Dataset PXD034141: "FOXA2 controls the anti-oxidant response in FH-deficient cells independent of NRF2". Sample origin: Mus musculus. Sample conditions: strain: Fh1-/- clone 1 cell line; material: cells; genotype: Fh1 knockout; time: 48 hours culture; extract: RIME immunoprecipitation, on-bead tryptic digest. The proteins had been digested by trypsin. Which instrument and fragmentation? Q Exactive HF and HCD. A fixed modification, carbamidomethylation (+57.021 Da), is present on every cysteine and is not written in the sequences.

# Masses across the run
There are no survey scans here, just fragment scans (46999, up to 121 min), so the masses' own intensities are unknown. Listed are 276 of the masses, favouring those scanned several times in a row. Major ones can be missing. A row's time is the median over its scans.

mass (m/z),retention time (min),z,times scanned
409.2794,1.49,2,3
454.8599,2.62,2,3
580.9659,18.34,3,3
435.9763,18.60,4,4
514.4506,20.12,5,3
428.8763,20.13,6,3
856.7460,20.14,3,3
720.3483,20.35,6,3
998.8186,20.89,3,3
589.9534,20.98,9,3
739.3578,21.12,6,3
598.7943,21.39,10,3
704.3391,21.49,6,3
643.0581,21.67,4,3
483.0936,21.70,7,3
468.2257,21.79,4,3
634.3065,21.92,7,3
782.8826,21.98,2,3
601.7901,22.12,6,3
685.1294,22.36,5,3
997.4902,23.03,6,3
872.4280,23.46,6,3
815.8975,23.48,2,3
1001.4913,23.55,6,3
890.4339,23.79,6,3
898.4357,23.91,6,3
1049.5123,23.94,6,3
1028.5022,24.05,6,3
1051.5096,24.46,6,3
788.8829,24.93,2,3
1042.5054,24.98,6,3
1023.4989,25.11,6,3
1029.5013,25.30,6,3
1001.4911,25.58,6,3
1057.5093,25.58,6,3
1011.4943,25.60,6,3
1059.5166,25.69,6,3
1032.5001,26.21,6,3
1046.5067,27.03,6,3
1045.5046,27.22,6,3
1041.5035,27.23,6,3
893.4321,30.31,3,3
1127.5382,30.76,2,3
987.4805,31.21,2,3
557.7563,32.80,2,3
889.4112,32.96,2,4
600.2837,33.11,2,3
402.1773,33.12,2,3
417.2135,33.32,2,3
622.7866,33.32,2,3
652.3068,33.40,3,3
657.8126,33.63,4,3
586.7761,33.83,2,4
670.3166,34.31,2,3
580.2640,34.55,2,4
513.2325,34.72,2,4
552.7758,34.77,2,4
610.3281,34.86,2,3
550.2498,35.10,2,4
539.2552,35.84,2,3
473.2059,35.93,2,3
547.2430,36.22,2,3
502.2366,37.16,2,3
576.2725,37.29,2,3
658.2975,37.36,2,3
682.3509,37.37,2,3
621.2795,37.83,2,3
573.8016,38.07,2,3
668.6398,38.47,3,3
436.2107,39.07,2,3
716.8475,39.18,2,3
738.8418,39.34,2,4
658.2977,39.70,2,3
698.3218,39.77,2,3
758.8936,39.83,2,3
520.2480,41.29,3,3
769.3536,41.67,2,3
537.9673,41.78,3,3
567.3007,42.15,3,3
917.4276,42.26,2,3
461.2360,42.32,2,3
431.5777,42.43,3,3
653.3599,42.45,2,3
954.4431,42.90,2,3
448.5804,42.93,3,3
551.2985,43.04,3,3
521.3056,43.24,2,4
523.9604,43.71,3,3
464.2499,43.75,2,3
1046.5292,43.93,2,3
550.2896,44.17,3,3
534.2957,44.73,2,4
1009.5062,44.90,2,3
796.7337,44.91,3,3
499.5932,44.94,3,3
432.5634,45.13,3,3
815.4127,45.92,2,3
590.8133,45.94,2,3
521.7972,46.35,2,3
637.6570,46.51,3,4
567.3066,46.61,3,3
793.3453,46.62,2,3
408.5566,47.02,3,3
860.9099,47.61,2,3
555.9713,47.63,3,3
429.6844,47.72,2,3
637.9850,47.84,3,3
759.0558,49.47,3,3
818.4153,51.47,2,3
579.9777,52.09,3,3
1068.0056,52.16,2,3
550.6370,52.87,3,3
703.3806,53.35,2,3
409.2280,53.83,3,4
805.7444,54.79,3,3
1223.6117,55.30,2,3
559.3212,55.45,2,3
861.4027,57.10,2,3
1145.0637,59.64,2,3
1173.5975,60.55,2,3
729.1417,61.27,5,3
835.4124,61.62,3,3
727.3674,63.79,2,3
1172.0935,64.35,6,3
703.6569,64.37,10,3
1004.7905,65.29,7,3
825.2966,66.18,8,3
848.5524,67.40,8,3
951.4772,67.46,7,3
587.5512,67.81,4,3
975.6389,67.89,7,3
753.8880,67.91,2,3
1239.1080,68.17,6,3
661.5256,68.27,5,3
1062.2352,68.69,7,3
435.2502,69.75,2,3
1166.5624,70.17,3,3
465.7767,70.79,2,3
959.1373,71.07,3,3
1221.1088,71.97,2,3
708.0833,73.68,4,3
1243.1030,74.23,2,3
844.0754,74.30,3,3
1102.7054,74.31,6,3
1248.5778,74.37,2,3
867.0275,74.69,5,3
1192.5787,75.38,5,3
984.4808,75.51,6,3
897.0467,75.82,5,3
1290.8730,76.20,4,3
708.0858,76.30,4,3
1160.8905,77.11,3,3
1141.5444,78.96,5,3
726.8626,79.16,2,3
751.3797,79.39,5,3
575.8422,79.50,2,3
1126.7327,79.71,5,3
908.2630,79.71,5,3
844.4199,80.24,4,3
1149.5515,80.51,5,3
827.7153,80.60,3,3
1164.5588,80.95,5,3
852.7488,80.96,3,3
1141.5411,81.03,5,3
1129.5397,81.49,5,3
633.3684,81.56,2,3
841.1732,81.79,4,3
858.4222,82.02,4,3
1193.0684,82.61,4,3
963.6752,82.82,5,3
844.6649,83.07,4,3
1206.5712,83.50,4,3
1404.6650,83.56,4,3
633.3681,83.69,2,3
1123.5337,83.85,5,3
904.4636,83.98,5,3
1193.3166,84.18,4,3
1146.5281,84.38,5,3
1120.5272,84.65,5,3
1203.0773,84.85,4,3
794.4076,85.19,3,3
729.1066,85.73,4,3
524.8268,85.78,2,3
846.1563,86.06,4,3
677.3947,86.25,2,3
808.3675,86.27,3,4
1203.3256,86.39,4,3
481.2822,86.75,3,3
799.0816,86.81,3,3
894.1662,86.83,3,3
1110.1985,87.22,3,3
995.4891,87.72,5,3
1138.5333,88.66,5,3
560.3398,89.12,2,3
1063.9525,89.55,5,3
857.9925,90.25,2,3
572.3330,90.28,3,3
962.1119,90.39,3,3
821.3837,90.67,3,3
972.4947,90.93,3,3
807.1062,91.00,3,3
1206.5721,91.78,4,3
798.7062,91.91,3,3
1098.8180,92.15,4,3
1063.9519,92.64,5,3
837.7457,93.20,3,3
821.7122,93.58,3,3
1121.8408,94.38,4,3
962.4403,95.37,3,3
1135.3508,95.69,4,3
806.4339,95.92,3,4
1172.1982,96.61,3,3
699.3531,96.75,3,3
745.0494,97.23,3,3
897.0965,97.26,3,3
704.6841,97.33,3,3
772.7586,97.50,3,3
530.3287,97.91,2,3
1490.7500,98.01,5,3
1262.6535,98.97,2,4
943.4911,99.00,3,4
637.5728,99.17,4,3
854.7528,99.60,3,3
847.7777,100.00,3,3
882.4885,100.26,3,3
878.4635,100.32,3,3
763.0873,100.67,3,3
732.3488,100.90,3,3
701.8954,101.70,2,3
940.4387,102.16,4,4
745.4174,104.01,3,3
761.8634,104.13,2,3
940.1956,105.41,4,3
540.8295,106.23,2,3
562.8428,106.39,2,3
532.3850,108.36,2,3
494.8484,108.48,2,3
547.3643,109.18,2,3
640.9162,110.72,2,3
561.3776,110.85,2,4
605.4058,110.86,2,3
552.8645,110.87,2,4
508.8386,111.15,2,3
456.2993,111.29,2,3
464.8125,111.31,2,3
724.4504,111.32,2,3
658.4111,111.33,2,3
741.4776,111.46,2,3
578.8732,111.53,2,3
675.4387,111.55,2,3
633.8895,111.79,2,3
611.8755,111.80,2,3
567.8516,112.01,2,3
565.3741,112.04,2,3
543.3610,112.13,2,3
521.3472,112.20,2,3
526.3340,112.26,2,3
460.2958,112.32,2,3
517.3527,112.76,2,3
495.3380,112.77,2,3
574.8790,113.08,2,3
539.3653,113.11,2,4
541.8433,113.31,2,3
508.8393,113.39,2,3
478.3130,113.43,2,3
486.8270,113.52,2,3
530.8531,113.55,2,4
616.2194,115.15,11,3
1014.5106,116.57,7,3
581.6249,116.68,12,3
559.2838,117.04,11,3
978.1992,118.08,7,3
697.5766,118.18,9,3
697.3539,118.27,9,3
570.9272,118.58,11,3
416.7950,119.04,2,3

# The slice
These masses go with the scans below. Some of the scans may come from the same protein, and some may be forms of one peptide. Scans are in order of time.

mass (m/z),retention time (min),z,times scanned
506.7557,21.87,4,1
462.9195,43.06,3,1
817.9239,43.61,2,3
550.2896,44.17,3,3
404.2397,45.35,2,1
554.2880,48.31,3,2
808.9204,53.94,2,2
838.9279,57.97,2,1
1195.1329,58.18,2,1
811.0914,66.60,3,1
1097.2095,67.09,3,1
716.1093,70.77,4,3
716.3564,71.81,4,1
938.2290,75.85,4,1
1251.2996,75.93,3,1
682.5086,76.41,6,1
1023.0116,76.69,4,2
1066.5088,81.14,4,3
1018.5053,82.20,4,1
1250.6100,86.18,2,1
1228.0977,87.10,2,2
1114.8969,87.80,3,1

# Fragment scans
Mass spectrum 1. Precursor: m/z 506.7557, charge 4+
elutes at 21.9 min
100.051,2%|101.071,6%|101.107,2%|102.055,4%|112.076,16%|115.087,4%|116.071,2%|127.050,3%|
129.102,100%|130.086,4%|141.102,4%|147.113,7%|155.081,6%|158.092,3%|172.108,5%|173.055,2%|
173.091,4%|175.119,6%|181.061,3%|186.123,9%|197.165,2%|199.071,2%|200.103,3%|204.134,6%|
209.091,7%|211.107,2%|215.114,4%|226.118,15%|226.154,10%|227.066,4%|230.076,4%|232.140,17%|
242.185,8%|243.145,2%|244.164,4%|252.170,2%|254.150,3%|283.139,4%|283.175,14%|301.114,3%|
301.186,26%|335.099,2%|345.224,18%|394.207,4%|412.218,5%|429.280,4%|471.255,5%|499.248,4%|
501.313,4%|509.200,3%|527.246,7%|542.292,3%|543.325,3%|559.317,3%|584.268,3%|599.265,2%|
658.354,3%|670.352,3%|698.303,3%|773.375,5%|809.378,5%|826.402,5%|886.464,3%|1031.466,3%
Marked peaks: none
Hits: unassigned

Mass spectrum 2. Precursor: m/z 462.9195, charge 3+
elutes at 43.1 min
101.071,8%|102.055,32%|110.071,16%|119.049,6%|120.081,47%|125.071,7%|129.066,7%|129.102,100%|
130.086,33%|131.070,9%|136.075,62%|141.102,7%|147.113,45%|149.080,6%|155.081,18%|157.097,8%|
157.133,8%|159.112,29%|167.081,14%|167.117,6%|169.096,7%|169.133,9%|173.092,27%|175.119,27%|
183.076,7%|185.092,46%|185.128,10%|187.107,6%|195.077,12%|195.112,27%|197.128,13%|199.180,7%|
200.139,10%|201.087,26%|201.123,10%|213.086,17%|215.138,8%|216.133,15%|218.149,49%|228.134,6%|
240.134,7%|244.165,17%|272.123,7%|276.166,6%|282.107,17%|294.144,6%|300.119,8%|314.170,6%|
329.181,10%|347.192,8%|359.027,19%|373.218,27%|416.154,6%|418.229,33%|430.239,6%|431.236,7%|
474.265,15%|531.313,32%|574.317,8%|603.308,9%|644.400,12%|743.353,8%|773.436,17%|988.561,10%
Marked peaks:
m/z 147.113: y1
m/z 218.149: y2
m/z 347.192: y3
m/z 418.229: y4
m/z 531.313: y5
m/z 644.400: y6
m/z 773.436: y7
m/z 988.561: y9
m/z 213.086: b2
m/z 300.119: b3
m/z 743.353: b7
m/z 129.102: y1-18
m/z 130.086: y1-17
m/z 200.139: y2-18
m/z 201.123: y2-17
m/z 329.181: y3-18
m/z 195.077: b2-18
m/z 282.107: b3-18
m/z 185.092: a2
m/z 272.123: a3
m/z 314.170: LAE internal
m/z 102.055: E immonium
Hits: {"DPSVSKEILAEAK": "99%"}

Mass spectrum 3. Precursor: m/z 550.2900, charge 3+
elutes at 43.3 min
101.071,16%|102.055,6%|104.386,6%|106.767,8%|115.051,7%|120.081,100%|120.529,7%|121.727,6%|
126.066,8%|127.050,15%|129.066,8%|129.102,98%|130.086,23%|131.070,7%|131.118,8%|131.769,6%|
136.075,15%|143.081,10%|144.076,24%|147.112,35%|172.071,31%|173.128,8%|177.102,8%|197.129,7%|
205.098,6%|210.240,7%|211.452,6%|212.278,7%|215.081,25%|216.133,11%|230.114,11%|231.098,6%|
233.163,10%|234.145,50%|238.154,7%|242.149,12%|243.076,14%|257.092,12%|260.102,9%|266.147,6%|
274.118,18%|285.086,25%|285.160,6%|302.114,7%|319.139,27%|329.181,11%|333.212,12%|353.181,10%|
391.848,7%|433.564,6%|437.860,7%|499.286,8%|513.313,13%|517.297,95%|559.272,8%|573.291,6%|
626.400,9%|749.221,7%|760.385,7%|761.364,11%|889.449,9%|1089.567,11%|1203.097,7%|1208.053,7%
Marked peaks: none
Hits: unknown

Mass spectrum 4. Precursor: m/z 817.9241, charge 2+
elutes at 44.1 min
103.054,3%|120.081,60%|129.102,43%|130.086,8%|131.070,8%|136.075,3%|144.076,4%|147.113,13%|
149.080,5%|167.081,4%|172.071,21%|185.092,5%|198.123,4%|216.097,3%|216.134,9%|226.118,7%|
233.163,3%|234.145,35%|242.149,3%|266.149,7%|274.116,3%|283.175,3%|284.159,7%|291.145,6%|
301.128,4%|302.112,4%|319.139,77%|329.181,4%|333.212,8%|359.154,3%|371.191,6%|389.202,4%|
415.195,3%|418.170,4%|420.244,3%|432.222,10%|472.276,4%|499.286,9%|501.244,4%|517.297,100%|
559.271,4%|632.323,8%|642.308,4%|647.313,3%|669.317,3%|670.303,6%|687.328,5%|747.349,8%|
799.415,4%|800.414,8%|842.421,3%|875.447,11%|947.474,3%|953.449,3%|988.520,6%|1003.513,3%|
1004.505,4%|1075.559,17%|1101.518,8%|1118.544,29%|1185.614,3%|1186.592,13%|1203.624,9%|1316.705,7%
Marked peaks:
m/z 147.113: y1
m/z 234.145: y2
m/z 333.212: y3
m/z 420.244: y4
m/z 517.297: y5
m/z 632.323: y6
m/z 747.349: y7
m/z 875.447: y8
m/z 988.520: y9
m/z 1075.559: y10
m/z 1203.624: y11
m/z 1316.705: y12
m/z 172.071: b2
m/z 319.139: b3
m/z 432.222: b4
m/z 647.313: b6
m/z 1003.513: b9
m/z 1118.544: b10
m/z 129.102: y1-18
m/z 130.086: y1-17
m/z 216.134: y2-18
m/z 499.286: y5-18
m/z 1185.614: y11-18
m/z 1186.592: y11-17
m/z 301.128: b3-18
m/z 302.112: b3-17
m/z 415.195: b4-17
m/z 1101.518: b10-17
m/z 144.076: a2
m/z 291.145: a3
m/z 167.081: PS-18 internal
m/z 185.092: PS internal
m/z 216.097: QS internal
m/z 242.149: IQ internal
m/z 266.149: PSV-18 internal
m/z 284.159: PSV internal
m/z 329.181: IQS internal
m/z 359.154: KDD internal
m/z 371.191: PSVS internal
m/z 120.081: F immonium
Hits: {"NGFIQSLKDDPSVSK": "99%"}

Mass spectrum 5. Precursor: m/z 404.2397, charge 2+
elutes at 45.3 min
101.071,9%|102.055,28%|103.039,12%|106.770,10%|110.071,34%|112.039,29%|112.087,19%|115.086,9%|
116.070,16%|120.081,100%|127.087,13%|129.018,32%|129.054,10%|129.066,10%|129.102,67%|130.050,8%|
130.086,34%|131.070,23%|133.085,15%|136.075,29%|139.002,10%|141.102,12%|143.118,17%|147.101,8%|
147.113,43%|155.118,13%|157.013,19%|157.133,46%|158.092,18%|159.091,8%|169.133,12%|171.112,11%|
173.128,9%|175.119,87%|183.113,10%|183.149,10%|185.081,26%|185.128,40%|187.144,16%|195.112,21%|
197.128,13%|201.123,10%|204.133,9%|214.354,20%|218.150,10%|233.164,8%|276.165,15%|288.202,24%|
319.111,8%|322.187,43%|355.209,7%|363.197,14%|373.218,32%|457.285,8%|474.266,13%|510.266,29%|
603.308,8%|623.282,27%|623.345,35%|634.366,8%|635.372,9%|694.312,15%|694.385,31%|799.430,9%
Marked peaks:
m/z 175.119: y1
m/z 276.165: y2
m/z 363.197: y3
m/z 510.266: y4
m/z 623.345: y5
m/z 694.385: y6
m/z 185.128: b2
m/z 158.092: y1-17
m/z 157.133: a2
m/z 112.087: R-17 immonium
m/z 120.081: F immonium
Hits: {"IALFSTR": "99%"}

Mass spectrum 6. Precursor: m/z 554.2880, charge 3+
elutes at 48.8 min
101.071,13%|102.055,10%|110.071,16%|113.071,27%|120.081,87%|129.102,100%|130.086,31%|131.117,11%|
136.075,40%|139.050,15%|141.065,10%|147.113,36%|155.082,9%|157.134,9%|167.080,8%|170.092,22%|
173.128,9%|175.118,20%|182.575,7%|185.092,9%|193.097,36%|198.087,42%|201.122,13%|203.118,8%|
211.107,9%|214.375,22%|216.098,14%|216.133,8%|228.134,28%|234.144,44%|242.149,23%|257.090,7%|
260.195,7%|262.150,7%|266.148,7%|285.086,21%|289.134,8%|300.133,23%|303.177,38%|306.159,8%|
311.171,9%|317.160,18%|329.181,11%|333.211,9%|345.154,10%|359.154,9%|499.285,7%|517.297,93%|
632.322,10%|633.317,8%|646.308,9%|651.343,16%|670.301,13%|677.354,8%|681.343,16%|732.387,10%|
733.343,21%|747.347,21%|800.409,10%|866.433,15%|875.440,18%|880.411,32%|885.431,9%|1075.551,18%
Against scan 4, this peptide measures about 26.01 Da heavier. The peaks in common include scan 4's y1, y2, y3, y5, y6, y7, y8 and y10. Moved by the same mass: scan 4's b3 to 345.154.
Marked peaks:
m/z 147.113: y1
m/z 234.144: y2
m/z 333.211: y3
m/z 517.297: y5
m/z 632.322: y6
m/z 747.347: y7
m/z 875.440: y8
m/z 1075.551: y10
m/z 732.387: y13^2+
m/z 141.065: b1
m/z 198.087: b2
m/z 345.154: b3
m/z 129.102: y1-18
m/z 130.086: y1-17
m/z 216.133: y2-18
m/z 499.285: y5-18
m/z 113.071: a1
m/z 170.092: a2
m/z 317.160: a3
m/z 167.080: PS-18 internal
m/z 173.128: SL-28 internal
m/z 185.092: PS internal
m/z 201.122: SL internal
m/z 216.098: QS internal
m/z 242.149: IQ internal
m/z 311.171: IQS-18 internal
m/z 329.181: IQS internal
m/z 359.154: KDD internal
m/z 101.071: Q immonium
m/z 120.081: F immonium
Hits: {"[+26.0157]-NGFIQSLKDDPSVSK": "90%"}

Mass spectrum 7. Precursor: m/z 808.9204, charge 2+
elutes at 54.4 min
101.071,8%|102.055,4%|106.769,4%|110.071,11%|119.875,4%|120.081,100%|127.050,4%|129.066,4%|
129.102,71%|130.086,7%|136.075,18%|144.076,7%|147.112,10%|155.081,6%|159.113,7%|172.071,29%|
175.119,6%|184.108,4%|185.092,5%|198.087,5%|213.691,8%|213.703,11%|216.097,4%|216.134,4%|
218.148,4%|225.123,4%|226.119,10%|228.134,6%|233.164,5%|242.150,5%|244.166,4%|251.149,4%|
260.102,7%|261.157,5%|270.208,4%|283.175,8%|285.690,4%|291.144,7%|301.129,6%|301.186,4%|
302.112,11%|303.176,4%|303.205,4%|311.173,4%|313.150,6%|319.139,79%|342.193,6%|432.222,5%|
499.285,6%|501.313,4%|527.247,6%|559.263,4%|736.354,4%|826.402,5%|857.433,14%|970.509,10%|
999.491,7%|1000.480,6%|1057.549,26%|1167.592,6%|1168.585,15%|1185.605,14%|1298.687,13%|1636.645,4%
Marked peaks:
m/z 147.112: y1
m/z 216.134: y2
m/z 499.285: y5
m/z 857.433: y8
m/z 970.509: y9
m/z 1057.549: y10
m/z 1185.605: y11
m/z 1298.687: y12
m/z 172.071: b2
m/z 319.139: b3
m/z 432.222: b4
m/z 129.102: y1-18
m/z 130.086: y1-17
m/z 1167.592: y11-18
m/z 1168.585: y11-17
m/z 301.129: b3-18
m/z 302.112: b3-17
m/z 144.076: a2
m/z 291.144: a3
m/z 185.092: PS internal
m/z 198.087: QS-18 internal
m/z 216.097: QS internal
m/z 233.164: FI-28 internal
m/z 242.150: IQ internal
m/z 261.157: FI internal
m/z 101.071: Q immonium
m/z 120.081: F immonium
Hits: {"NGFIQSLKDDPSVS[-18.0106]K": "30%", "NGFIQSLKDDPS[-18.0106]VSK": "20%", "NGFIQSLKD[-18.0106]DPSVSK": "20%", "NGFIQSLKDD[-18.0106]PSVSK": "20%"}

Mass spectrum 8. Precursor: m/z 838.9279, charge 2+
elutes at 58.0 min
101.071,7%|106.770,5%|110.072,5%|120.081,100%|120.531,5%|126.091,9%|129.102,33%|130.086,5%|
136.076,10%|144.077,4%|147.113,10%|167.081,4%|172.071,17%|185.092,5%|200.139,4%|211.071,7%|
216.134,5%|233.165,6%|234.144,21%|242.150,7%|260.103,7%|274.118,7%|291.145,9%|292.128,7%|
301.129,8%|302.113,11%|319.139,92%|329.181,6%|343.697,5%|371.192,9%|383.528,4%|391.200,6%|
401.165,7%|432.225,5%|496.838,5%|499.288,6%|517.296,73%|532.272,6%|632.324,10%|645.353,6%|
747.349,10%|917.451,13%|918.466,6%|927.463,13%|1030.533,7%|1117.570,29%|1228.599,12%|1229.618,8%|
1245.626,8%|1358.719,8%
Compared with scan 4, the neutral mass is about 42.01 Da heavier. Recurring here: scan 4's b2, b3, b4, y1, y2, y5, y6 and y7. Moved by the same mass: scan 4's y8 to 917.451, y9 to 1030.533, y10 to 1117.570, y11 to 1245.626, y12 to 1358.719.
Marked peaks:
m/z 147.113: y1
m/z 234.144: y2
m/z 517.296: y5
m/z 632.324: y6
m/z 747.349: y7
m/z 917.451: y8
m/z 1030.533: y9
m/z 1117.570: y10
m/z 1245.626: y11
m/z 1358.719: y12
m/z 172.071: b2
m/z 319.139: b3
m/z 432.225: b4
m/z 129.102: y1-18
m/z 130.086: y1-17
m/z 216.134: y2-18
m/z 499.288: y5-18
m/z 1228.599: y11-17
m/z 301.129: b3-18
m/z 302.113: b3-17
m/z 144.077: a2
m/z 291.145: a3
m/z 167.081: PS-18 internal
m/z 185.092: PS internal
m/z 242.150: IQ internal
m/z 329.181: IQS internal
m/z 371.192: PSVS internal
m/z 401.165: K[+42.0106]DD internal
m/z 101.071: Q immonium
m/z 120.081: F immonium
m/z 126.091: K(ac)-17 immonium
Hits: {"NGFIQSLK[+42.0106]DDPSVSK": "90%"}

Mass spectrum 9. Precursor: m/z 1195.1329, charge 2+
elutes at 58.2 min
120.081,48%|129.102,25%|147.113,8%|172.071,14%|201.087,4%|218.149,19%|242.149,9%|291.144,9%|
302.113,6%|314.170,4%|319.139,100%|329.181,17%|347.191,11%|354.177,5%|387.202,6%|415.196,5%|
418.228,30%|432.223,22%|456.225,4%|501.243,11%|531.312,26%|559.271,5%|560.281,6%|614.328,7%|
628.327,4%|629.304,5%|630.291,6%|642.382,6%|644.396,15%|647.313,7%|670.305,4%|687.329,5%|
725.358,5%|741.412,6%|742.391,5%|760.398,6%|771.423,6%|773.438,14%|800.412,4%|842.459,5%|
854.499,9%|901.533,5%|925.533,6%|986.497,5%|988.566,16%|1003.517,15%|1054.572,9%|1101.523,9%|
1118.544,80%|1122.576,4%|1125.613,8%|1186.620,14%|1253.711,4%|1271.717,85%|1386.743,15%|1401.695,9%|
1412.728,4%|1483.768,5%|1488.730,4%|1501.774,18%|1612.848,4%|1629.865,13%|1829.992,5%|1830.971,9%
Compared with scan 4, this peptide measures about 754.42 Da heavier. Shared peaks include scan 4's b2, b3, b4, b6, b9, b10 and y1. Shifted by that mass: scan 4's y2 to 988.566 (y9 here), y5 to 1271.717 (y12 here), y6 to 1386.743 (y13 here), y7 to 1501.774 (y14 here), y8 to 1629.865 (y15 here).
Marked peaks:
m/z 147.113: y1
m/z 218.149: y2
m/z 347.191: y3
m/z 418.228: y4
m/z 531.312: y5
m/z 644.396: y6
m/z 773.438: y7
m/z 901.533: y8
m/z 988.566: y9
m/z 1271.717: y12
m/z 1386.743: y13
m/z 1501.774: y14
m/z 1629.865: y15
m/z 1829.992: y17
m/z 172.071: b2
m/z 319.139: b3
m/z 432.223: b4
m/z 560.281: b5
m/z 647.313: b6
m/z 760.398: b7
m/z 1003.517: b9
m/z 1118.544: b10
m/z 1401.695: b13
m/z 1488.730: b14
m/z 129.102: y1-18
m/z 329.181: y3-18
m/z 1253.711: y12-18
m/z 1483.768: y14-18
m/z 1612.848: y15-17
m/z 302.113: b3-17
m/z 415.196: b4-17
m/z 629.304: b6-18
m/z 630.291: b6-17
m/z 742.391: b7-18
m/z 986.497: b9-17
m/z 1101.523: b10-17
m/z 291.144: a3
m/z 1186.620: prec-17^2+
m/z 201.087: AE internal
m/z 242.149: IQ internal
m/z 314.170: LAE internal
m/z 628.327: PSVSKE internal
m/z 120.081: F immonium
Hits: {"NGFIQSLKDDPSVSKEILAEAK": "99%"}

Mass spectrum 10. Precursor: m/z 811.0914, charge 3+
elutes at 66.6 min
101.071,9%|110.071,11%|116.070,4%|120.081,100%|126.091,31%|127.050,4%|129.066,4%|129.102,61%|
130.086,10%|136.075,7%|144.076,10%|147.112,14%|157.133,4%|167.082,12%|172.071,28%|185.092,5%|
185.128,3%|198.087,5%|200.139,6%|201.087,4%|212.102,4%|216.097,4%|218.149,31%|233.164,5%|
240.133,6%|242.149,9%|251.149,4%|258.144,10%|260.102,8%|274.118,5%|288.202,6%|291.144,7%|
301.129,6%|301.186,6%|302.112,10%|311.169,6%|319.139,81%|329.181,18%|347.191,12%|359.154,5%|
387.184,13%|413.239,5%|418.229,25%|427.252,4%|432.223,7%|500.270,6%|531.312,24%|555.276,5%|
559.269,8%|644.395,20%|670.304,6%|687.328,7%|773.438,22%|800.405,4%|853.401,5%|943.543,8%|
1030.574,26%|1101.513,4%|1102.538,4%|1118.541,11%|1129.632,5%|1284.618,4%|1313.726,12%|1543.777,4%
Against scan 9, the neutral mass is about 42.00 Da heavier. Shared peaks include scan 9's b10, y1, y2, y3, y4, y5, y6 and y7. Moved by the same mass: that scan's y8 to 943.543, y9 to 1030.574, y12 to 1313.726, y14 to 1543.777.
Marked peaks:
m/z 147.112: y1
m/z 218.149: y2
m/z 347.191: y3
m/z 418.229: y4
m/z 531.312: y5
m/z 644.395: y6
m/z 773.438: y7
m/z 943.543: y8
m/z 1030.574: y9
m/z 1129.632: y10
m/z 1313.726: y12
m/z 1543.777: y14
m/z 172.071: b2
m/z 319.139: b3
m/z 432.223: b4
m/z 1118.541: b10
m/z 129.102: y1-18
m/z 130.086: y1-17
m/z 200.139: y2-18
m/z 329.181: y3-18
m/z 301.129: b3-18
m/z 302.112: b3-17
m/z 1101.513: b10-17
m/z 1284.618: b12-18
m/z 144.076: a2
m/z 291.144: a3
m/z 157.133: LA-28 internal
m/z 167.082: PS-18 internal
m/z 185.092: PS internal
m/z 185.128: LA internal
m/z 198.087: QS-18 internal
m/z 201.087: AE internal
m/z 216.097: QS internal
m/z 240.133: SK[+42.0106]-18 internal
m/z 242.149: IQ internal
m/z 258.144: SK[+42.0106] internal
m/z 359.154: KDD internal
m/z 387.184: SK[+42.0106]E internal
m/z 413.239: K[+42.0106]EI internal
m/z 427.252: EILA internal
m/z 500.270: SK[+42.0106]EI internal
m/z 101.071: Q immonium
m/z 120.081: F immonium
m/z 126.091: K(ac)-17 immonium
Hits: {"NGFIQSLKDDPSVSK[+42.0106]EILAEAK": "90%"}

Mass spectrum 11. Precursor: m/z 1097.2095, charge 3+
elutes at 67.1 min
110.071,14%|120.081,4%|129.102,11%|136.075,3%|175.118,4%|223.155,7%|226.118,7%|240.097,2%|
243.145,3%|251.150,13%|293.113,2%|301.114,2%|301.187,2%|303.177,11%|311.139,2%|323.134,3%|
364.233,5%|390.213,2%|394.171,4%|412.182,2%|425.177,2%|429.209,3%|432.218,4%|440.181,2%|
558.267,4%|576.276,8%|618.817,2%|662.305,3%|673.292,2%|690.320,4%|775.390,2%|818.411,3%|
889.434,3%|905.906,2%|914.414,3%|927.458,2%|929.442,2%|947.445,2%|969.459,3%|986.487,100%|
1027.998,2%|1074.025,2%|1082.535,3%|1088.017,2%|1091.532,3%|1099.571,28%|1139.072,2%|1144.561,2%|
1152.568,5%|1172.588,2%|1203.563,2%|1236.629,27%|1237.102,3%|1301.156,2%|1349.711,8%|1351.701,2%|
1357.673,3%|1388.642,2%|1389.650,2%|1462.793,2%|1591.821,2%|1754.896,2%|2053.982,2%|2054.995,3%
Marked peaks:
m/z 175.118: y1
m/z 303.177: y2
m/z 432.218: y3
m/z 662.305: y5
m/z 775.390: y6
m/z 889.434: y7
m/z 986.487: y8
m/z 1099.571: y9
m/z 1236.629: y10
m/z 618.817: y10^2+
m/z 1349.711: y11
m/z 1462.793: y12
m/z 1591.821: y13
m/z 1754.896: y14
m/z 1357.673: y22^2+
m/z 301.114: b3
m/z 429.209: b4
m/z 576.276: b5
m/z 690.320: b6
m/z 818.411: b7
m/z 947.445: b8
m/z 1203.563: b10
m/z 1388.642: b12
m/z 914.414: b15^2+
m/z 2053.982: b17
m/z 1152.568: b19^2+
m/z 969.459: y8-17
m/z 1082.535: y9-17
m/z 412.182: b4-17
m/z 558.267: b5-18
m/z 673.292: b6-17
m/z 929.442: b8-18
m/z 905.906: b15-17^2+
m/z 1091.532: prec-17^3+
m/z 223.155: LH-28 internal
m/z 243.145: NK internal
m/z 251.150: LH internal
m/z 293.113: YE internal
m/z 311.139: FY internal
m/z 364.233: ILH internal
m/z 390.213: NKF internal
m/z 440.181: FYE internal
m/z 110.071: H immonium
m/z 120.081: F immonium
m/z 136.075: Y immonium
m/z 1389.650: b12 isotope
m/z 2054.995: b17 isotope
Hits: {"ADNKFNKEQQNAFYEILHLPNLTEEQR": "99%"}

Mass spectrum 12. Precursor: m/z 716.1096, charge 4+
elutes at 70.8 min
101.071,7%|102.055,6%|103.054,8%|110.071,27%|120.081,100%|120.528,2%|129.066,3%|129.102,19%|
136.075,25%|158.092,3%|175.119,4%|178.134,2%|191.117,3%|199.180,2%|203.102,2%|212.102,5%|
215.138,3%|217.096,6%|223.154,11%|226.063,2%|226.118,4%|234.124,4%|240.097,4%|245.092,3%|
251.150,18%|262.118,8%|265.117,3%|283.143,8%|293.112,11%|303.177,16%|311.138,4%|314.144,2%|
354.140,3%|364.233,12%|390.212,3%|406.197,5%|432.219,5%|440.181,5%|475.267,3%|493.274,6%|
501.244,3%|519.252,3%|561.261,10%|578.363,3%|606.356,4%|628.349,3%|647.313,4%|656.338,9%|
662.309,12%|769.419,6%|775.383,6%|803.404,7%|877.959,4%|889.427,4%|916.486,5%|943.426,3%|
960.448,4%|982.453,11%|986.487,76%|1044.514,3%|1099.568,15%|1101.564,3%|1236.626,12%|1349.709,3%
Against scan 11, this peptide measures about 428.20 Da lighter. Shared peaks include scan 11's y1, y2, y3, y5, y8, y9, y10 and y11. Shifted by that mass: that scan's b6 to 262.118 (b2 here), b7 to 390.212 (b3 here), b8 to 519.252 (b4 here), b12 to 960.448 (b8 here).
Marked peaks:
m/z 175.119: y1
m/z 303.177: y2
m/z 432.219: y3
m/z 561.261: y4
m/z 662.309: y5
m/z 986.487: y8
m/z 1099.568: y9
m/z 1236.626: y10
m/z 1349.709: y11
m/z 877.959: y14^2+
m/z 262.118: b2
m/z 390.212: b3
m/z 519.252: b4
m/z 647.313: b5
m/z 960.448: b8
m/z 158.092: y1-17
m/z 245.092: b2-17
m/z 501.244: b4-18
m/z 943.426: b8-17
m/z 234.124: a2
m/z 212.102: PN internal
m/z 215.138: LT internal
m/z 223.154: LH-28 internal
m/z 251.150: LH internal
m/z 265.117: YE-28 internal
m/z 283.143: FY-28 internal
m/z 293.112: YE internal
m/z 311.138: FY internal
m/z 314.144: QNA internal
m/z 364.233: ILH internal
m/z 406.197: YEI internal
m/z 440.181: FYE internal
m/z 493.274: EILH internal
m/z 101.071: Q immonium
m/z 102.055: E immonium
m/z 110.071: H immonium
m/z 120.081: F immonium
m/z 136.075: Y immonium
Hits: {"FNKEQQNAFYEILHLPNLTEEQR": "99%"}

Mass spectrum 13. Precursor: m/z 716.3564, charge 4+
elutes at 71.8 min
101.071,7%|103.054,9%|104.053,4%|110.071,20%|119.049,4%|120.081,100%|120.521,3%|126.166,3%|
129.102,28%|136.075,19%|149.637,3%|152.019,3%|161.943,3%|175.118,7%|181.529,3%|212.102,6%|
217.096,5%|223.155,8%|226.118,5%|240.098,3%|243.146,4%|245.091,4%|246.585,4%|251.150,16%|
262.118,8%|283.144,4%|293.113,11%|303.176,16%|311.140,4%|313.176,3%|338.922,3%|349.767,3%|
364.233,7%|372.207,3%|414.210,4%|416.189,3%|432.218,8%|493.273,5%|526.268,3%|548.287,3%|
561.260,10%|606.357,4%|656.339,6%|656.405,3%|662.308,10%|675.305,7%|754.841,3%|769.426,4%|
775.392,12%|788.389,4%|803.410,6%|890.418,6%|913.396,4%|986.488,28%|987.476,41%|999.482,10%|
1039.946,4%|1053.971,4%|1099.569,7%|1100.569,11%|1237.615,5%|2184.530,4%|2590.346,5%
Against scan 12, the neutral mass is about 0.99 Da heavier. Recurring here: scan 12's b2, y1, y2, y3, y4 and y5. Shifted by that mass: that scan's y8 to 987.476, y10 to 1237.615.
Marked peaks:
m/z 175.118: y1
m/z 303.176: y2
m/z 432.218: y3
m/z 561.260: y4
m/z 662.308: y5
m/z 775.392: y6
m/z 890.418: y7
m/z 987.476: y8
m/z 1237.615: y10
m/z 262.118: b2
m/z 414.210: y3-18
m/z 245.091: b2-17
m/z 223.155: LH-28 internal
m/z 243.146: NK internal
m/z 251.150: LH internal
m/z 283.144: FY-28 internal
m/z 293.113: YE internal
m/z 311.140: FY internal
m/z 364.233: ILH internal
m/z 493.273: EILH internal
m/z 101.071: Q immonium
m/z 110.071: H immonium
m/z 120.081: F immonium
m/z 136.075: Y immonium
Hits: {"FNKEQQNAFYEILHLPN[+0.9840]LTEEQR": "98%"}

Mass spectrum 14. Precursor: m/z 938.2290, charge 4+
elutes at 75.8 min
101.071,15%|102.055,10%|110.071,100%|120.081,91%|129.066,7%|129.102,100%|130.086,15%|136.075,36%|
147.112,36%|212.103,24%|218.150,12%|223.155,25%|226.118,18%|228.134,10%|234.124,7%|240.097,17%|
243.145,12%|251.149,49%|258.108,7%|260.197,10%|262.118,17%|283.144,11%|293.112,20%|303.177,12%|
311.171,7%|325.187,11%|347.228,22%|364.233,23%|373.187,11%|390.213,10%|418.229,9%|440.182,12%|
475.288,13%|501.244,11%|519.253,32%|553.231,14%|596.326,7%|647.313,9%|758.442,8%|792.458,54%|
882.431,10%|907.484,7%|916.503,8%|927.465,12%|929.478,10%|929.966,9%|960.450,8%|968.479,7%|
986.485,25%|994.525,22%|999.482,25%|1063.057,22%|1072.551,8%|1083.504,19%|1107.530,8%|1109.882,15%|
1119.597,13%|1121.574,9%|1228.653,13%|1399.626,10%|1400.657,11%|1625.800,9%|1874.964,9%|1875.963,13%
Relative to scan 12, the neutral mass is about 888.48 Da heavier. The peaks in common include that scan's b2, b3, b4, b5 and b8. Shifted by that mass: that scan's y8 to 1874.964 (y16 here).
Marked peaks:
m/z 147.112: y1
m/z 260.197: y2
m/z 347.228: y3
m/z 475.288: y4
m/z 792.458: y7
m/z 907.484: y8
m/z 596.326: y10^2+
m/z 1874.964: y16
m/z 994.525: y17^2+
m/z 1063.057: y18^2+
m/z 1119.597: y19^2+
m/z 262.118: b2
m/z 390.213: b3
m/z 519.253: b4
m/z 647.313: b5
m/z 960.450: b8
m/z 1107.530: b9
m/z 1399.626: b11
m/z 1625.800: b13
m/z 1875.963: b15
m/z 129.102: y1-18
m/z 130.086: y1-17
m/z 373.187: b3-17
m/z 501.244: b4-18
m/z 929.478: b15-18^2+
m/z 929.966: b15-17^2+
m/z 234.124: a2
m/z 212.103: PN internal
m/z 223.155: LH-28 internal
m/z 228.134: NL internal
m/z 240.097: EQ-18 internal
m/z 243.145: NK internal
m/z 251.149: LH internal
m/z 258.108: EQ internal
m/z 293.112: YE internal
m/z 325.187: LPN internal
m/z 364.233: ILH internal
m/z 440.182: FYE internal
m/z 101.071: Q immonium
m/z 102.055: E immonium
m/z 110.071: H immonium
m/z 120.081: F immonium
m/z 136.075: Y immonium
Hits: {"FNKEQQNAFYEILHLPNLTEEQRN[+0.9840]GFIQSLK": "95%"}

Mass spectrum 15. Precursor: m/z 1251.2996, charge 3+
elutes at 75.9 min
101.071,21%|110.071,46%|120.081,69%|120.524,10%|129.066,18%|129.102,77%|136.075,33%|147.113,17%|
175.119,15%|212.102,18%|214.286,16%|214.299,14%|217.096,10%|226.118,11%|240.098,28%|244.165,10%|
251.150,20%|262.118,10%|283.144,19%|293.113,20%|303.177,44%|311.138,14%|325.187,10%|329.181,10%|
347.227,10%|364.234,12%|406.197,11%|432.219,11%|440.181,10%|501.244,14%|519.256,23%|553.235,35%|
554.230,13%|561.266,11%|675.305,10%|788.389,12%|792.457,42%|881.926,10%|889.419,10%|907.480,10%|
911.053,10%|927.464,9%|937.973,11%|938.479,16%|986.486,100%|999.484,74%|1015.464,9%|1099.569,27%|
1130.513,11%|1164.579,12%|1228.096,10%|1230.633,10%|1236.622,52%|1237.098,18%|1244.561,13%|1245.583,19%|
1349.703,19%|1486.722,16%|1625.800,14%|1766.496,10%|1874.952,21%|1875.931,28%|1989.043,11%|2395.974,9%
Marked peaks:
m/z 147.113: y1
m/z 347.227: y3
m/z 792.457: y7
m/z 907.480: y8
m/z 1874.952: y16
m/z 937.973: y16^2+
m/z 262.118: b2
m/z 519.256: b4
m/z 889.419: b7
m/z 1625.800: b13
m/z 881.926: b14^2+
m/z 1875.931: b15
m/z 938.479: b15^2+
m/z 129.102: y1-18
m/z 501.244: b4-18
m/z 325.187: LPN internal
m/z 329.181: NLT internal
m/z 364.234: ILH internal
m/z 406.197: YEI internal
m/z 440.181: FYE internal
m/z 101.071: Q immonium
m/z 110.071: H immonium
m/z 120.081: F immonium
m/z 136.075: Y immonium
Hits: {"FNKEQQNAFYEILHLPNLTEEQRN[+0.9840]GFIQSLK with an M+2 precursor": "85%"}

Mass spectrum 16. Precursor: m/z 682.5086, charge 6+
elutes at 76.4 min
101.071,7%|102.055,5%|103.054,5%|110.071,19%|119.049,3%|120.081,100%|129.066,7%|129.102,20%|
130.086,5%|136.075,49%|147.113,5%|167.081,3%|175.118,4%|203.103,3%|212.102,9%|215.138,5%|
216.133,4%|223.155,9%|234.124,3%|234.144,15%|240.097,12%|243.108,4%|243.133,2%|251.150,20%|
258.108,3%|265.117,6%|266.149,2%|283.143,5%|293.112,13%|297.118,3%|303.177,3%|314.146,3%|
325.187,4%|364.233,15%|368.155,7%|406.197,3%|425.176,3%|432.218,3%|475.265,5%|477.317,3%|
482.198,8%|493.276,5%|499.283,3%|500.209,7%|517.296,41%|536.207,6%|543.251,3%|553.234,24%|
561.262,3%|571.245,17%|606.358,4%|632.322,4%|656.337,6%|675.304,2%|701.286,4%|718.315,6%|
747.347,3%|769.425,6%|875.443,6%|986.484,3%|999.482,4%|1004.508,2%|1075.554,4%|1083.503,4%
Marked peaks:
m/z 147.113: y1
m/z 234.144: y2
m/z 517.296: y5
m/z 632.322: y6
m/z 747.347: y7
m/z 875.443: y8
m/z 1075.554: y10
m/z 258.108: b2
m/z 500.209: b4
m/z 571.245: b5
m/z 718.315: b6
m/z 129.102: y1-18
m/z 130.086: y1-17
m/z 216.133: y2-18
m/z 499.283: y5-18
m/z 240.097: b2-18
m/z 368.155: b3-18
m/z 482.198: b4-18
m/z 553.234: b5-18
m/z 701.286: b6-17
m/z 102.055: a1
m/z 543.251: a5
m/z 212.102: PN internal
m/z 215.138: LT internal
m/z 223.155: LH-28 internal
m/z 243.108: QN internal
m/z 243.133: EI internal
m/z 251.150: LH internal
m/z 265.117: YE-28 internal
m/z 293.112: YE internal
m/z 314.146: QNA internal
m/z 325.187: LPN internal
m/z 364.233: ILH internal
m/z 406.197: YEI internal
m/z 477.317: ILHL internal
m/z 493.276: EILH internal
m/z 101.071: Q immonium
m/z 110.071: H immonium
m/z 120.081: F immonium
m/z 136.075: Y immonium
Hits: {"EQQNAFYEILHLPNLTEEQRN[+0.9840]GFIQSLKDDPSVSK with an M+1 precursor": "60%", "EQQNAFYEILHLPN[+0.9840]LTEEQRNGFIQSLKDDPSVSK with an M+1 precursor": "10%", "EQQNAFYEILHLPNLTEEQRNGFIQSLKDDPSVSK with an M+2 precursor": "10%"}

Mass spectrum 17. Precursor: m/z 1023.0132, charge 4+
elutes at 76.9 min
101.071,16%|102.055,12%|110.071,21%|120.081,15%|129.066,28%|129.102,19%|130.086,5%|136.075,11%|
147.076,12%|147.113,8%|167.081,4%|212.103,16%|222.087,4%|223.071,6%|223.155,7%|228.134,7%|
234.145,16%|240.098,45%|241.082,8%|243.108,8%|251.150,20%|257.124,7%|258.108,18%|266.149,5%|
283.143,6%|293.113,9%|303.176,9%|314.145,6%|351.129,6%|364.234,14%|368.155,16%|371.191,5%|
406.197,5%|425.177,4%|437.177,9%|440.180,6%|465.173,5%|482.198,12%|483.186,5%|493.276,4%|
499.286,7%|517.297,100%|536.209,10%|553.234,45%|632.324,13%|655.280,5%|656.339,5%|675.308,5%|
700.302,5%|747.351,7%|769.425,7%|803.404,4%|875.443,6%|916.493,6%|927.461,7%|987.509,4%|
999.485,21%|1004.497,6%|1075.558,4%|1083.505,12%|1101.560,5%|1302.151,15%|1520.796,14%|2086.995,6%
Compared with scan 4, the neutral mass is about 2454.19 Da heavier. Recurring here: that scan's y1, y2, y5, y6, y7, y8 and y10.
Marked peaks:
m/z 147.113: y1
m/z 234.145: y2
m/z 517.297: y5
m/z 632.324: y6
m/z 747.351: y7
m/z 875.443: y8
m/z 1075.558: y10
m/z 1520.796: y14
m/z 1302.151: y23^2+
m/z 258.108: b2
m/z 129.102: y1-18
m/z 130.086: y1-17
m/z 499.286: y5-18
m/z 240.098: b2-18
m/z 241.082: b2-17
m/z 368.155: b3-18
m/z 482.198: b4-18
m/z 483.186: b4-17
m/z 553.234: b5-18
m/z 700.302: b6-18
m/z 102.055: a1
m/z 212.103: PN internal
m/z 223.155: LH-28 internal
m/z 228.134: NL internal
m/z 243.108: QN internal
m/z 251.150: LH internal
m/z 257.124: QQ internal
m/z 293.113: YE internal
m/z 314.145: QNA internal
m/z 364.234: ILH internal
m/z 371.191: PSVS internal
m/z 406.197: YEI internal
m/z 440.180: FYE internal
m/z 493.276: EILH internal
m/z 101.071: Q immonium
m/z 110.071: H immonium
m/z 120.081: F immonium
m/z 136.075: Y immonium
Hits: {"EQQNAFYEILHLPNLTEEQRN[+0.9840]GFIQSLKDDPSVSK": "70%", "EQQNAFYEILHLPN[+0.9840]LTEEQRNGFIQSLKDDPSVSK": "10%"}

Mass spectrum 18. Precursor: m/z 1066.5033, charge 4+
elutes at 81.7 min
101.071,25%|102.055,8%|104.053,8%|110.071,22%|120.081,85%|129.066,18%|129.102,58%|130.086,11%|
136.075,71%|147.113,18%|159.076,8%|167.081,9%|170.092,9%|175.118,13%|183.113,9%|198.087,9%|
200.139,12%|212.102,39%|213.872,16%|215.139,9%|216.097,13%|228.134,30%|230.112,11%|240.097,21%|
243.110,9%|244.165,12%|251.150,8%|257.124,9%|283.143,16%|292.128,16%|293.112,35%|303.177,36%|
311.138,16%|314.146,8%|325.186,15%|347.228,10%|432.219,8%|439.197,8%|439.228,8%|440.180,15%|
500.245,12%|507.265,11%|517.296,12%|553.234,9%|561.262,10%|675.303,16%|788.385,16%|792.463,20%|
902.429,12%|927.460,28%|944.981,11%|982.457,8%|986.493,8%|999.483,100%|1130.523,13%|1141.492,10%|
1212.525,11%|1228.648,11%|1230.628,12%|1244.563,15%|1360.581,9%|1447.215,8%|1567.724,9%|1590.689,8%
Marked peaks:
m/z 147.113: y1
m/z 1212.525: y23^2+
m/z 216.097: b2
m/z 129.102: y1-18
m/z 130.086: y1-17
m/z 200.139: y2-18
m/z 198.087: b2-18
m/z 101.071: Q immonium
m/z 102.055: E immonium
m/z 110.071: H immonium
m/z 120.081: F immonium
Hits: {"TNTNDIQNSSLRNHLGASESSVSVSDFQVNQGDSHTSQAK with an M+3 precursor": "40%"}

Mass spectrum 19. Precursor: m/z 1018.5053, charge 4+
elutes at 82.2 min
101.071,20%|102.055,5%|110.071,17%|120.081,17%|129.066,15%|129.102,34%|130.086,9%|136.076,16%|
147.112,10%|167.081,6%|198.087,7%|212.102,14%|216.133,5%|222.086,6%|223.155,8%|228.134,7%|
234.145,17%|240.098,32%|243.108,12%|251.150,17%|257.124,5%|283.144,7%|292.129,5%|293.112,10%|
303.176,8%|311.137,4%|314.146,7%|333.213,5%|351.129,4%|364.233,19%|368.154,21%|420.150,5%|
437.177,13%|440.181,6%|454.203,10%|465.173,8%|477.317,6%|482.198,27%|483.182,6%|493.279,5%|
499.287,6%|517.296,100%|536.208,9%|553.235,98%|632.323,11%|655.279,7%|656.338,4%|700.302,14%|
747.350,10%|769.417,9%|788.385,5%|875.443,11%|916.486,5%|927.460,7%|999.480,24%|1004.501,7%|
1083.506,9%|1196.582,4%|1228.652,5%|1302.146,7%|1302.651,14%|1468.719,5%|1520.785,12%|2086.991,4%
Marked peaks:
m/z 147.112: y1
m/z 234.145: y2
m/z 333.213: y3
m/z 517.296: y5
m/z 632.323: y6
m/z 747.350: y7
m/z 875.443: y8
m/z 1520.785: y14
m/z 999.480: b25^3+
m/z 129.102: y1-18
m/z 130.086: y1-17
m/z 216.133: y2-18
m/z 499.287: y5-18
m/z 240.098: b2-18
m/z 368.154: b3-18
m/z 482.198: b4-18
m/z 483.182: b4-17
m/z 553.235: b5-18
m/z 700.302: b6-18
m/z 1468.719: b12-18
m/z 102.055: a1
m/z 223.155: LH-28 internal
m/z 243.108: QN internal
m/z 251.150: LH internal
m/z 257.124: QQ internal
m/z 283.144: FY-28 internal
m/z 293.112: YE internal
m/z 311.137: FY internal
m/z 314.146: QNA internal
m/z 364.233: ILH internal
m/z 440.181: FYE internal
m/z 477.317: ILHL internal
m/z 493.279: EILH internal
m/z 101.071: Q immonium
m/z 110.071: H immonium
m/z 120.081: F immonium
m/z 136.076: Y immonium
Hits: {"EQQNAFYEILHLPN[-17.0265]LTEEQRNGFIQSLKDDPSVSK": "15%", "EQQNAFYEILHLPNLTEEQRN[-17.0265]GFIQSLKDDPSVSK": "10%", "EQQNAFYEILHLPNLTEEQ[-17.0265]RNGFIQSLKDDPSVSK": "5%", "EQQNAFYEILHLPNLTEEQRNGFIQ[-17.0265]SLKDDPSVSK": "5%"}

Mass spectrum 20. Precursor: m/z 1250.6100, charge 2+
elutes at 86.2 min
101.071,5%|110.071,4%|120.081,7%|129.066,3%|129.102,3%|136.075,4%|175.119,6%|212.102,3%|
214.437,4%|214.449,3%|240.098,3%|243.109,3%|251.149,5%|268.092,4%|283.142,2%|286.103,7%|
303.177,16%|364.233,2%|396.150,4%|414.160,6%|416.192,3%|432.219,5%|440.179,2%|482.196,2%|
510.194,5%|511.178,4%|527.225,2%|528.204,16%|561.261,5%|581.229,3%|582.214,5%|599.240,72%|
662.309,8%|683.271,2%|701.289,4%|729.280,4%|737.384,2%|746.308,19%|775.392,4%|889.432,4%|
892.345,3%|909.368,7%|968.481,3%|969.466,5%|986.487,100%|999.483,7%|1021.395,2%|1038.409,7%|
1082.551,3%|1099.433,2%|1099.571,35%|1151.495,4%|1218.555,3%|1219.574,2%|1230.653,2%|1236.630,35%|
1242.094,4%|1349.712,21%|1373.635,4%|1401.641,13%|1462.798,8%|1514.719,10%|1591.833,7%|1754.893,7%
Against scan 12, this peptide measures about 361.20 Da lighter. Shared peaks include that scan's y2, y3, y4, y5, y8, y9, y10 and y11. Moved by the same mass: that scan's b5 to 286.103 (b2 here), b8 to 599.240 (b5 here).
Marked peaks:
m/z 175.119: y1
m/z 303.177: y2
m/z 432.219: y3
m/z 561.261: y4
m/z 662.309: y5
m/z 775.392: y6
m/z 889.432: y7
m/z 986.487: y8
m/z 1099.571: y9
m/z 1236.630: y10
m/z 1349.712: y11
m/z 1462.798: y12
m/z 1591.833: y13
m/z 1754.893: y14
m/z 286.103: b2
m/z 414.160: b3
m/z 528.204: b4
m/z 599.240: b5
m/z 746.308: b6
m/z 909.368: b7
m/z 1038.409: b8
m/z 1151.495: b9
m/z 1401.641: b11
m/z 1514.719: b12
m/z 968.481: y8-18
m/z 969.466: y8-17
m/z 1082.551: y9-17
m/z 268.092: b2-18
m/z 396.150: b3-18
m/z 510.194: b4-18
m/z 511.178: b4-17
m/z 581.229: b5-18
m/z 582.214: b5-17
m/z 729.280: b6-17
m/z 892.345: b7-17
m/z 1021.395: b8-17
m/z 1373.635: a11
m/z 1242.094: prec-17^2+
m/z 212.102: PN internal
m/z 243.109: QN internal
m/z 251.149: LH internal
m/z 364.233: ILH internal
m/z 440.179: FYE internal
m/z 101.071: Q immonium
m/z 110.071: H immonium
m/z 120.081: F immonium
m/z 136.075: Y immonium
Hits: {"[+27.9949]-EQQNAFYEILHLPNLTEEQR": "90%"}

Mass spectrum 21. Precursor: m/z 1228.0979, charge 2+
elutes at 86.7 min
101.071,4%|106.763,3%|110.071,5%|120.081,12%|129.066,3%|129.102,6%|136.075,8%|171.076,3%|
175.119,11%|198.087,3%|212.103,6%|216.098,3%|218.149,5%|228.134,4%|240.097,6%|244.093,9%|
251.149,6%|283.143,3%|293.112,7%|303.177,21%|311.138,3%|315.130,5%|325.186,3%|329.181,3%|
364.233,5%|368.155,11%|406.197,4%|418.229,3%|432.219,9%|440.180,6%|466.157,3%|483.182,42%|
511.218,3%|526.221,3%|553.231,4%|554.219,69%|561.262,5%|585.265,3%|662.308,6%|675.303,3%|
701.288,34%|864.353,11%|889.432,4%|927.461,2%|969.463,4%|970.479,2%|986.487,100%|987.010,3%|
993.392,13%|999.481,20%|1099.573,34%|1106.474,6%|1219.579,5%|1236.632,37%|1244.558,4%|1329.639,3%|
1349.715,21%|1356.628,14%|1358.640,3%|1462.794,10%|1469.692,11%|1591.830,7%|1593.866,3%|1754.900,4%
Compared with scan 20, the neutral mass is about 45.02 Da lighter. Shared peaks include scan 20's y7, y8, y9, y10, y11, y12, y13 and y14. Shifted by that mass: that scan's b4 to 483.182, b5 to 554.219, b6 to 701.288, b7 to 864.353, b8 to 993.392.
Marked peaks:
m/z 175.119: y1
m/z 303.177: y2
m/z 432.219: y3
m/z 561.262: y4
m/z 662.308: y5
m/z 889.432: y7
m/z 986.487: y8
m/z 1099.573: y9
m/z 1236.632: y10
m/z 1349.715: y11
m/z 1462.794: y12
m/z 1591.830: y13
m/z 1754.900: y14
m/z 987.010: y16^2+
m/z 483.182: b4
m/z 554.219: b5
m/z 701.288: b6
m/z 864.353: b7
m/z 993.392: b8
m/z 1106.474: b9
m/z 1356.628: b11
m/z 1469.692: b12
m/z 969.463: y8-17
m/z 240.097: b2-18
m/z 368.155: b3-18
m/z 466.157: b4-17
m/z 526.221: a5
m/z 212.103: PN internal
m/z 228.134: NL internal
m/z 251.149: LH internal
m/z 283.143: FY-28 internal
m/z 293.112: YE internal
m/z 311.138: FY internal
m/z 325.186: LPN internal
m/z 329.181: NLT internal
m/z 364.233: ILH internal
m/z 406.197: YEI internal
m/z 440.180: FYE internal
m/z 511.218: AFYE internal
m/z 101.071: Q immonium
m/z 110.071: H immonium
m/z 120.081: F immonium
m/z 136.075: Y immonium
Hits: {"EQQN[-17.0265]AFYEILHLPNLTEEQR": "75%"}

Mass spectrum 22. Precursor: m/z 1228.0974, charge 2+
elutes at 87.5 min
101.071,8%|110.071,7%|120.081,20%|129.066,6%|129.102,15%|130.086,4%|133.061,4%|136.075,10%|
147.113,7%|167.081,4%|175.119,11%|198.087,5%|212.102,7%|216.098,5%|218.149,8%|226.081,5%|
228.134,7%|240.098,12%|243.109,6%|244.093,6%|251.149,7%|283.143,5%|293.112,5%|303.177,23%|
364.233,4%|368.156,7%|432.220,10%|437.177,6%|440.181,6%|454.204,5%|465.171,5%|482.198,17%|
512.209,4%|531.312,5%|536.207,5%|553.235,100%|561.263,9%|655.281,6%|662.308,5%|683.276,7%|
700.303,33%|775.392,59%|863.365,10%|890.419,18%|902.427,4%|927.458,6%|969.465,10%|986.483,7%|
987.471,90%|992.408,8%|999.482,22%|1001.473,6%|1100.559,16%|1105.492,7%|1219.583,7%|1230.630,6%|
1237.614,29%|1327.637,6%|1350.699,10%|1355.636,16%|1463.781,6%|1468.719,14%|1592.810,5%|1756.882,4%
Marked peaks: none
Hits: not identified

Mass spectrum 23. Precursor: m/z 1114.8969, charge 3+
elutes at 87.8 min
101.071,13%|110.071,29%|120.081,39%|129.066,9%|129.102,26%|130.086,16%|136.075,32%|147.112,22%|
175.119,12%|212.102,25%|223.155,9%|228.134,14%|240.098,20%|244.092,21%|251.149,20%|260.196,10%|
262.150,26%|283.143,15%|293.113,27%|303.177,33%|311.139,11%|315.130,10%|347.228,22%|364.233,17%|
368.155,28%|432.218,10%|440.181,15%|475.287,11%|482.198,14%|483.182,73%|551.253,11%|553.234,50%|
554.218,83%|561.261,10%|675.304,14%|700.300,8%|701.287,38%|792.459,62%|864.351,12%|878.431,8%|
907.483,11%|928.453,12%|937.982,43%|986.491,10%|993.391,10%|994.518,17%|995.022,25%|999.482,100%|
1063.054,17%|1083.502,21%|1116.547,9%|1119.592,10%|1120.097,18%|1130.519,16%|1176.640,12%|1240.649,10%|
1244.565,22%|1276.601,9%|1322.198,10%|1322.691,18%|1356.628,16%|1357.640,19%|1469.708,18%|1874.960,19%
Marked peaks:
m/z 147.112: y1
m/z 260.196: y2
m/z 347.228: y3
m/z 475.287: y4
m/z 792.459: y7
m/z 129.102: y1-18
m/z 130.086: y1-17
m/z 240.098: b2-18
m/z 368.155: b3-18
m/z 482.198: b4-18
m/z 483.182: b4-17
m/z 553.234: b5-18
m/z 554.218: b5-17
m/z 700.300: b6-18
m/z 701.287: b6-17
m/z 864.351: b7-17
m/z 993.391: b8-17
m/z 1356.628: b11-17
m/z 1469.708: b12-17
m/z 223.155: LH-28 internal
m/z 251.149: LH internal
m/z 283.143: FY-28 internal
m/z 293.113: YE internal
m/z 311.139: FY internal
m/z 364.233: ILH internal
m/z 440.181: FYE internal
m/z 101.071: Q immonium
m/z 110.071: H immonium
m/z 120.081: F immonium
m/z 136.075: Y immonium
m/z 1357.640: b11-17 isotope
Hits: {"EQQNAFYEILHLPN[-17.0265]LTEEQRNGFIQSLK": "10%", "EQQNAFYEILHLPNLTEEQRN[-17.0265]GFIQSLK": "10%", "EQQNAFYEILHLPNLTEEQ[-17.0265]RNGFIQSLK": "5%"}

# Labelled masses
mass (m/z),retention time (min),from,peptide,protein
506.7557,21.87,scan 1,unassigned,-
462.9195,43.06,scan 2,DPSVSKEILAEAK,"spa of Staphylococcus aureus, a contaminant"
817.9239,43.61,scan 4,NGFIQSLKDDPSVSK,"spa of Staphylococcus aureus, a contaminant"
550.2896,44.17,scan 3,unassigned,-
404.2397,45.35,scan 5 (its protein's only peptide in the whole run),IALFSTR,Suv39h2 (rests on one peptide)
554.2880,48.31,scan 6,[+26.0157]-NGFIQSLKDDPSVSK,"spa of Staphylococcus aureus, a contaminant"
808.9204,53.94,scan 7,NGFIQSLKDDPSVS[-18.0106]K (site uncertain),"spa of Staphylococcus aureus, a contaminant"
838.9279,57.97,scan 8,NGFIQSLK[+42.0106]DDPSVSK,"spa of Staphylococcus aureus, a contaminant"
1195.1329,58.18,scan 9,NGFIQSLKDDPSVSKEILAEAK,"spa of Staphylococcus aureus, a contaminant"
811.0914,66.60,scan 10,NGFIQSLKDDPSVSK[+42.0106]EILAEAK,"spa of Staphylococcus aureus, a contaminant"
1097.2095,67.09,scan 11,ADNKFNKEQQNAFYEILHLPNLTEEQR,"spa of Staphylococcus aureus, a contaminant"
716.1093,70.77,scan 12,FNKEQQNAFYEILHLPNLTEEQR,"spa of Staphylococcus aureus, a contaminant"
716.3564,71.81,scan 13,FNKEQQNAFYEILHLPN[+0.9840]LTEEQR,"spa of Staphylococcus aureus, a contaminant"
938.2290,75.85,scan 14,FNKEQQNAFYEILHLPNLTEEQRN[+0.9840]GFIQSLK,"spa of Staphylococcus aureus, a contaminant"
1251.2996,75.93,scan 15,FNKEQQNAFYEILHLPNLTEEQRN[+0.9840]GFIQSLK with an M+2 precursor,"spa of Staphylococcus aureus, a contaminant"
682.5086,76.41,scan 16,EQQNAFYEILHLPNLTEEQRN[+0.9840]GFIQSLKDDPSVSK with an M+1 precursor (uncertain),"spa of Staphylococcus aureus, a contaminant"
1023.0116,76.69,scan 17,EQQNAFYEILHLPNLTEEQRN[+0.9840]GFIQSLKDDPSVSK (uncertain),"spa of Staphylococcus aureus, a contaminant, if the peptide is right"
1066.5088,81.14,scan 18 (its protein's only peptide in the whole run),TNTNDIQNSSLRNHLGASESSVSVSDFQVNQGDSHTSQAK with an M+3 precursor (only a guess),"Ccdc73, if the peptide is right (rests on one peptide)"
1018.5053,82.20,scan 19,EQQNAFYEILHLPN[-17.0265]LTEEQRNGFIQSLKDDPSVSK (only a guess),"spa of Staphylococcus aureus, a contaminant, if the peptide is right"
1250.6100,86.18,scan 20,[+27.9949]-EQQNAFYEILHLPNLTEEQR,"spa of Staphylococcus aureus, a contaminant"
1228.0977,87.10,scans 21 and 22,EQQN[-17.0265]AFYEILHLPNLTEEQR (uncertain),"spa of Staphylococcus aureus, a contaminant, if the peptide is right"
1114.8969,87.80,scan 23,EQQNAFYEILHLPN[-17.0265]LTEEQRNGFIQSLK (only a guess),"spa of Staphylococcus aureus, a contaminant, if the peptide is right"

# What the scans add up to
- Scans 2, 4, 6, 7, 8, 9, 10, 11, 12, 13, 14, 15, 16 and 20: 8 peptides of Immunoglobulin G-binding protein A (spa, P38507, Staphylococcus aureus), a common contaminant. These scans cover residues 270-318 of its 508 residues. Scans 17, 19, 21 and 23 may belong here too.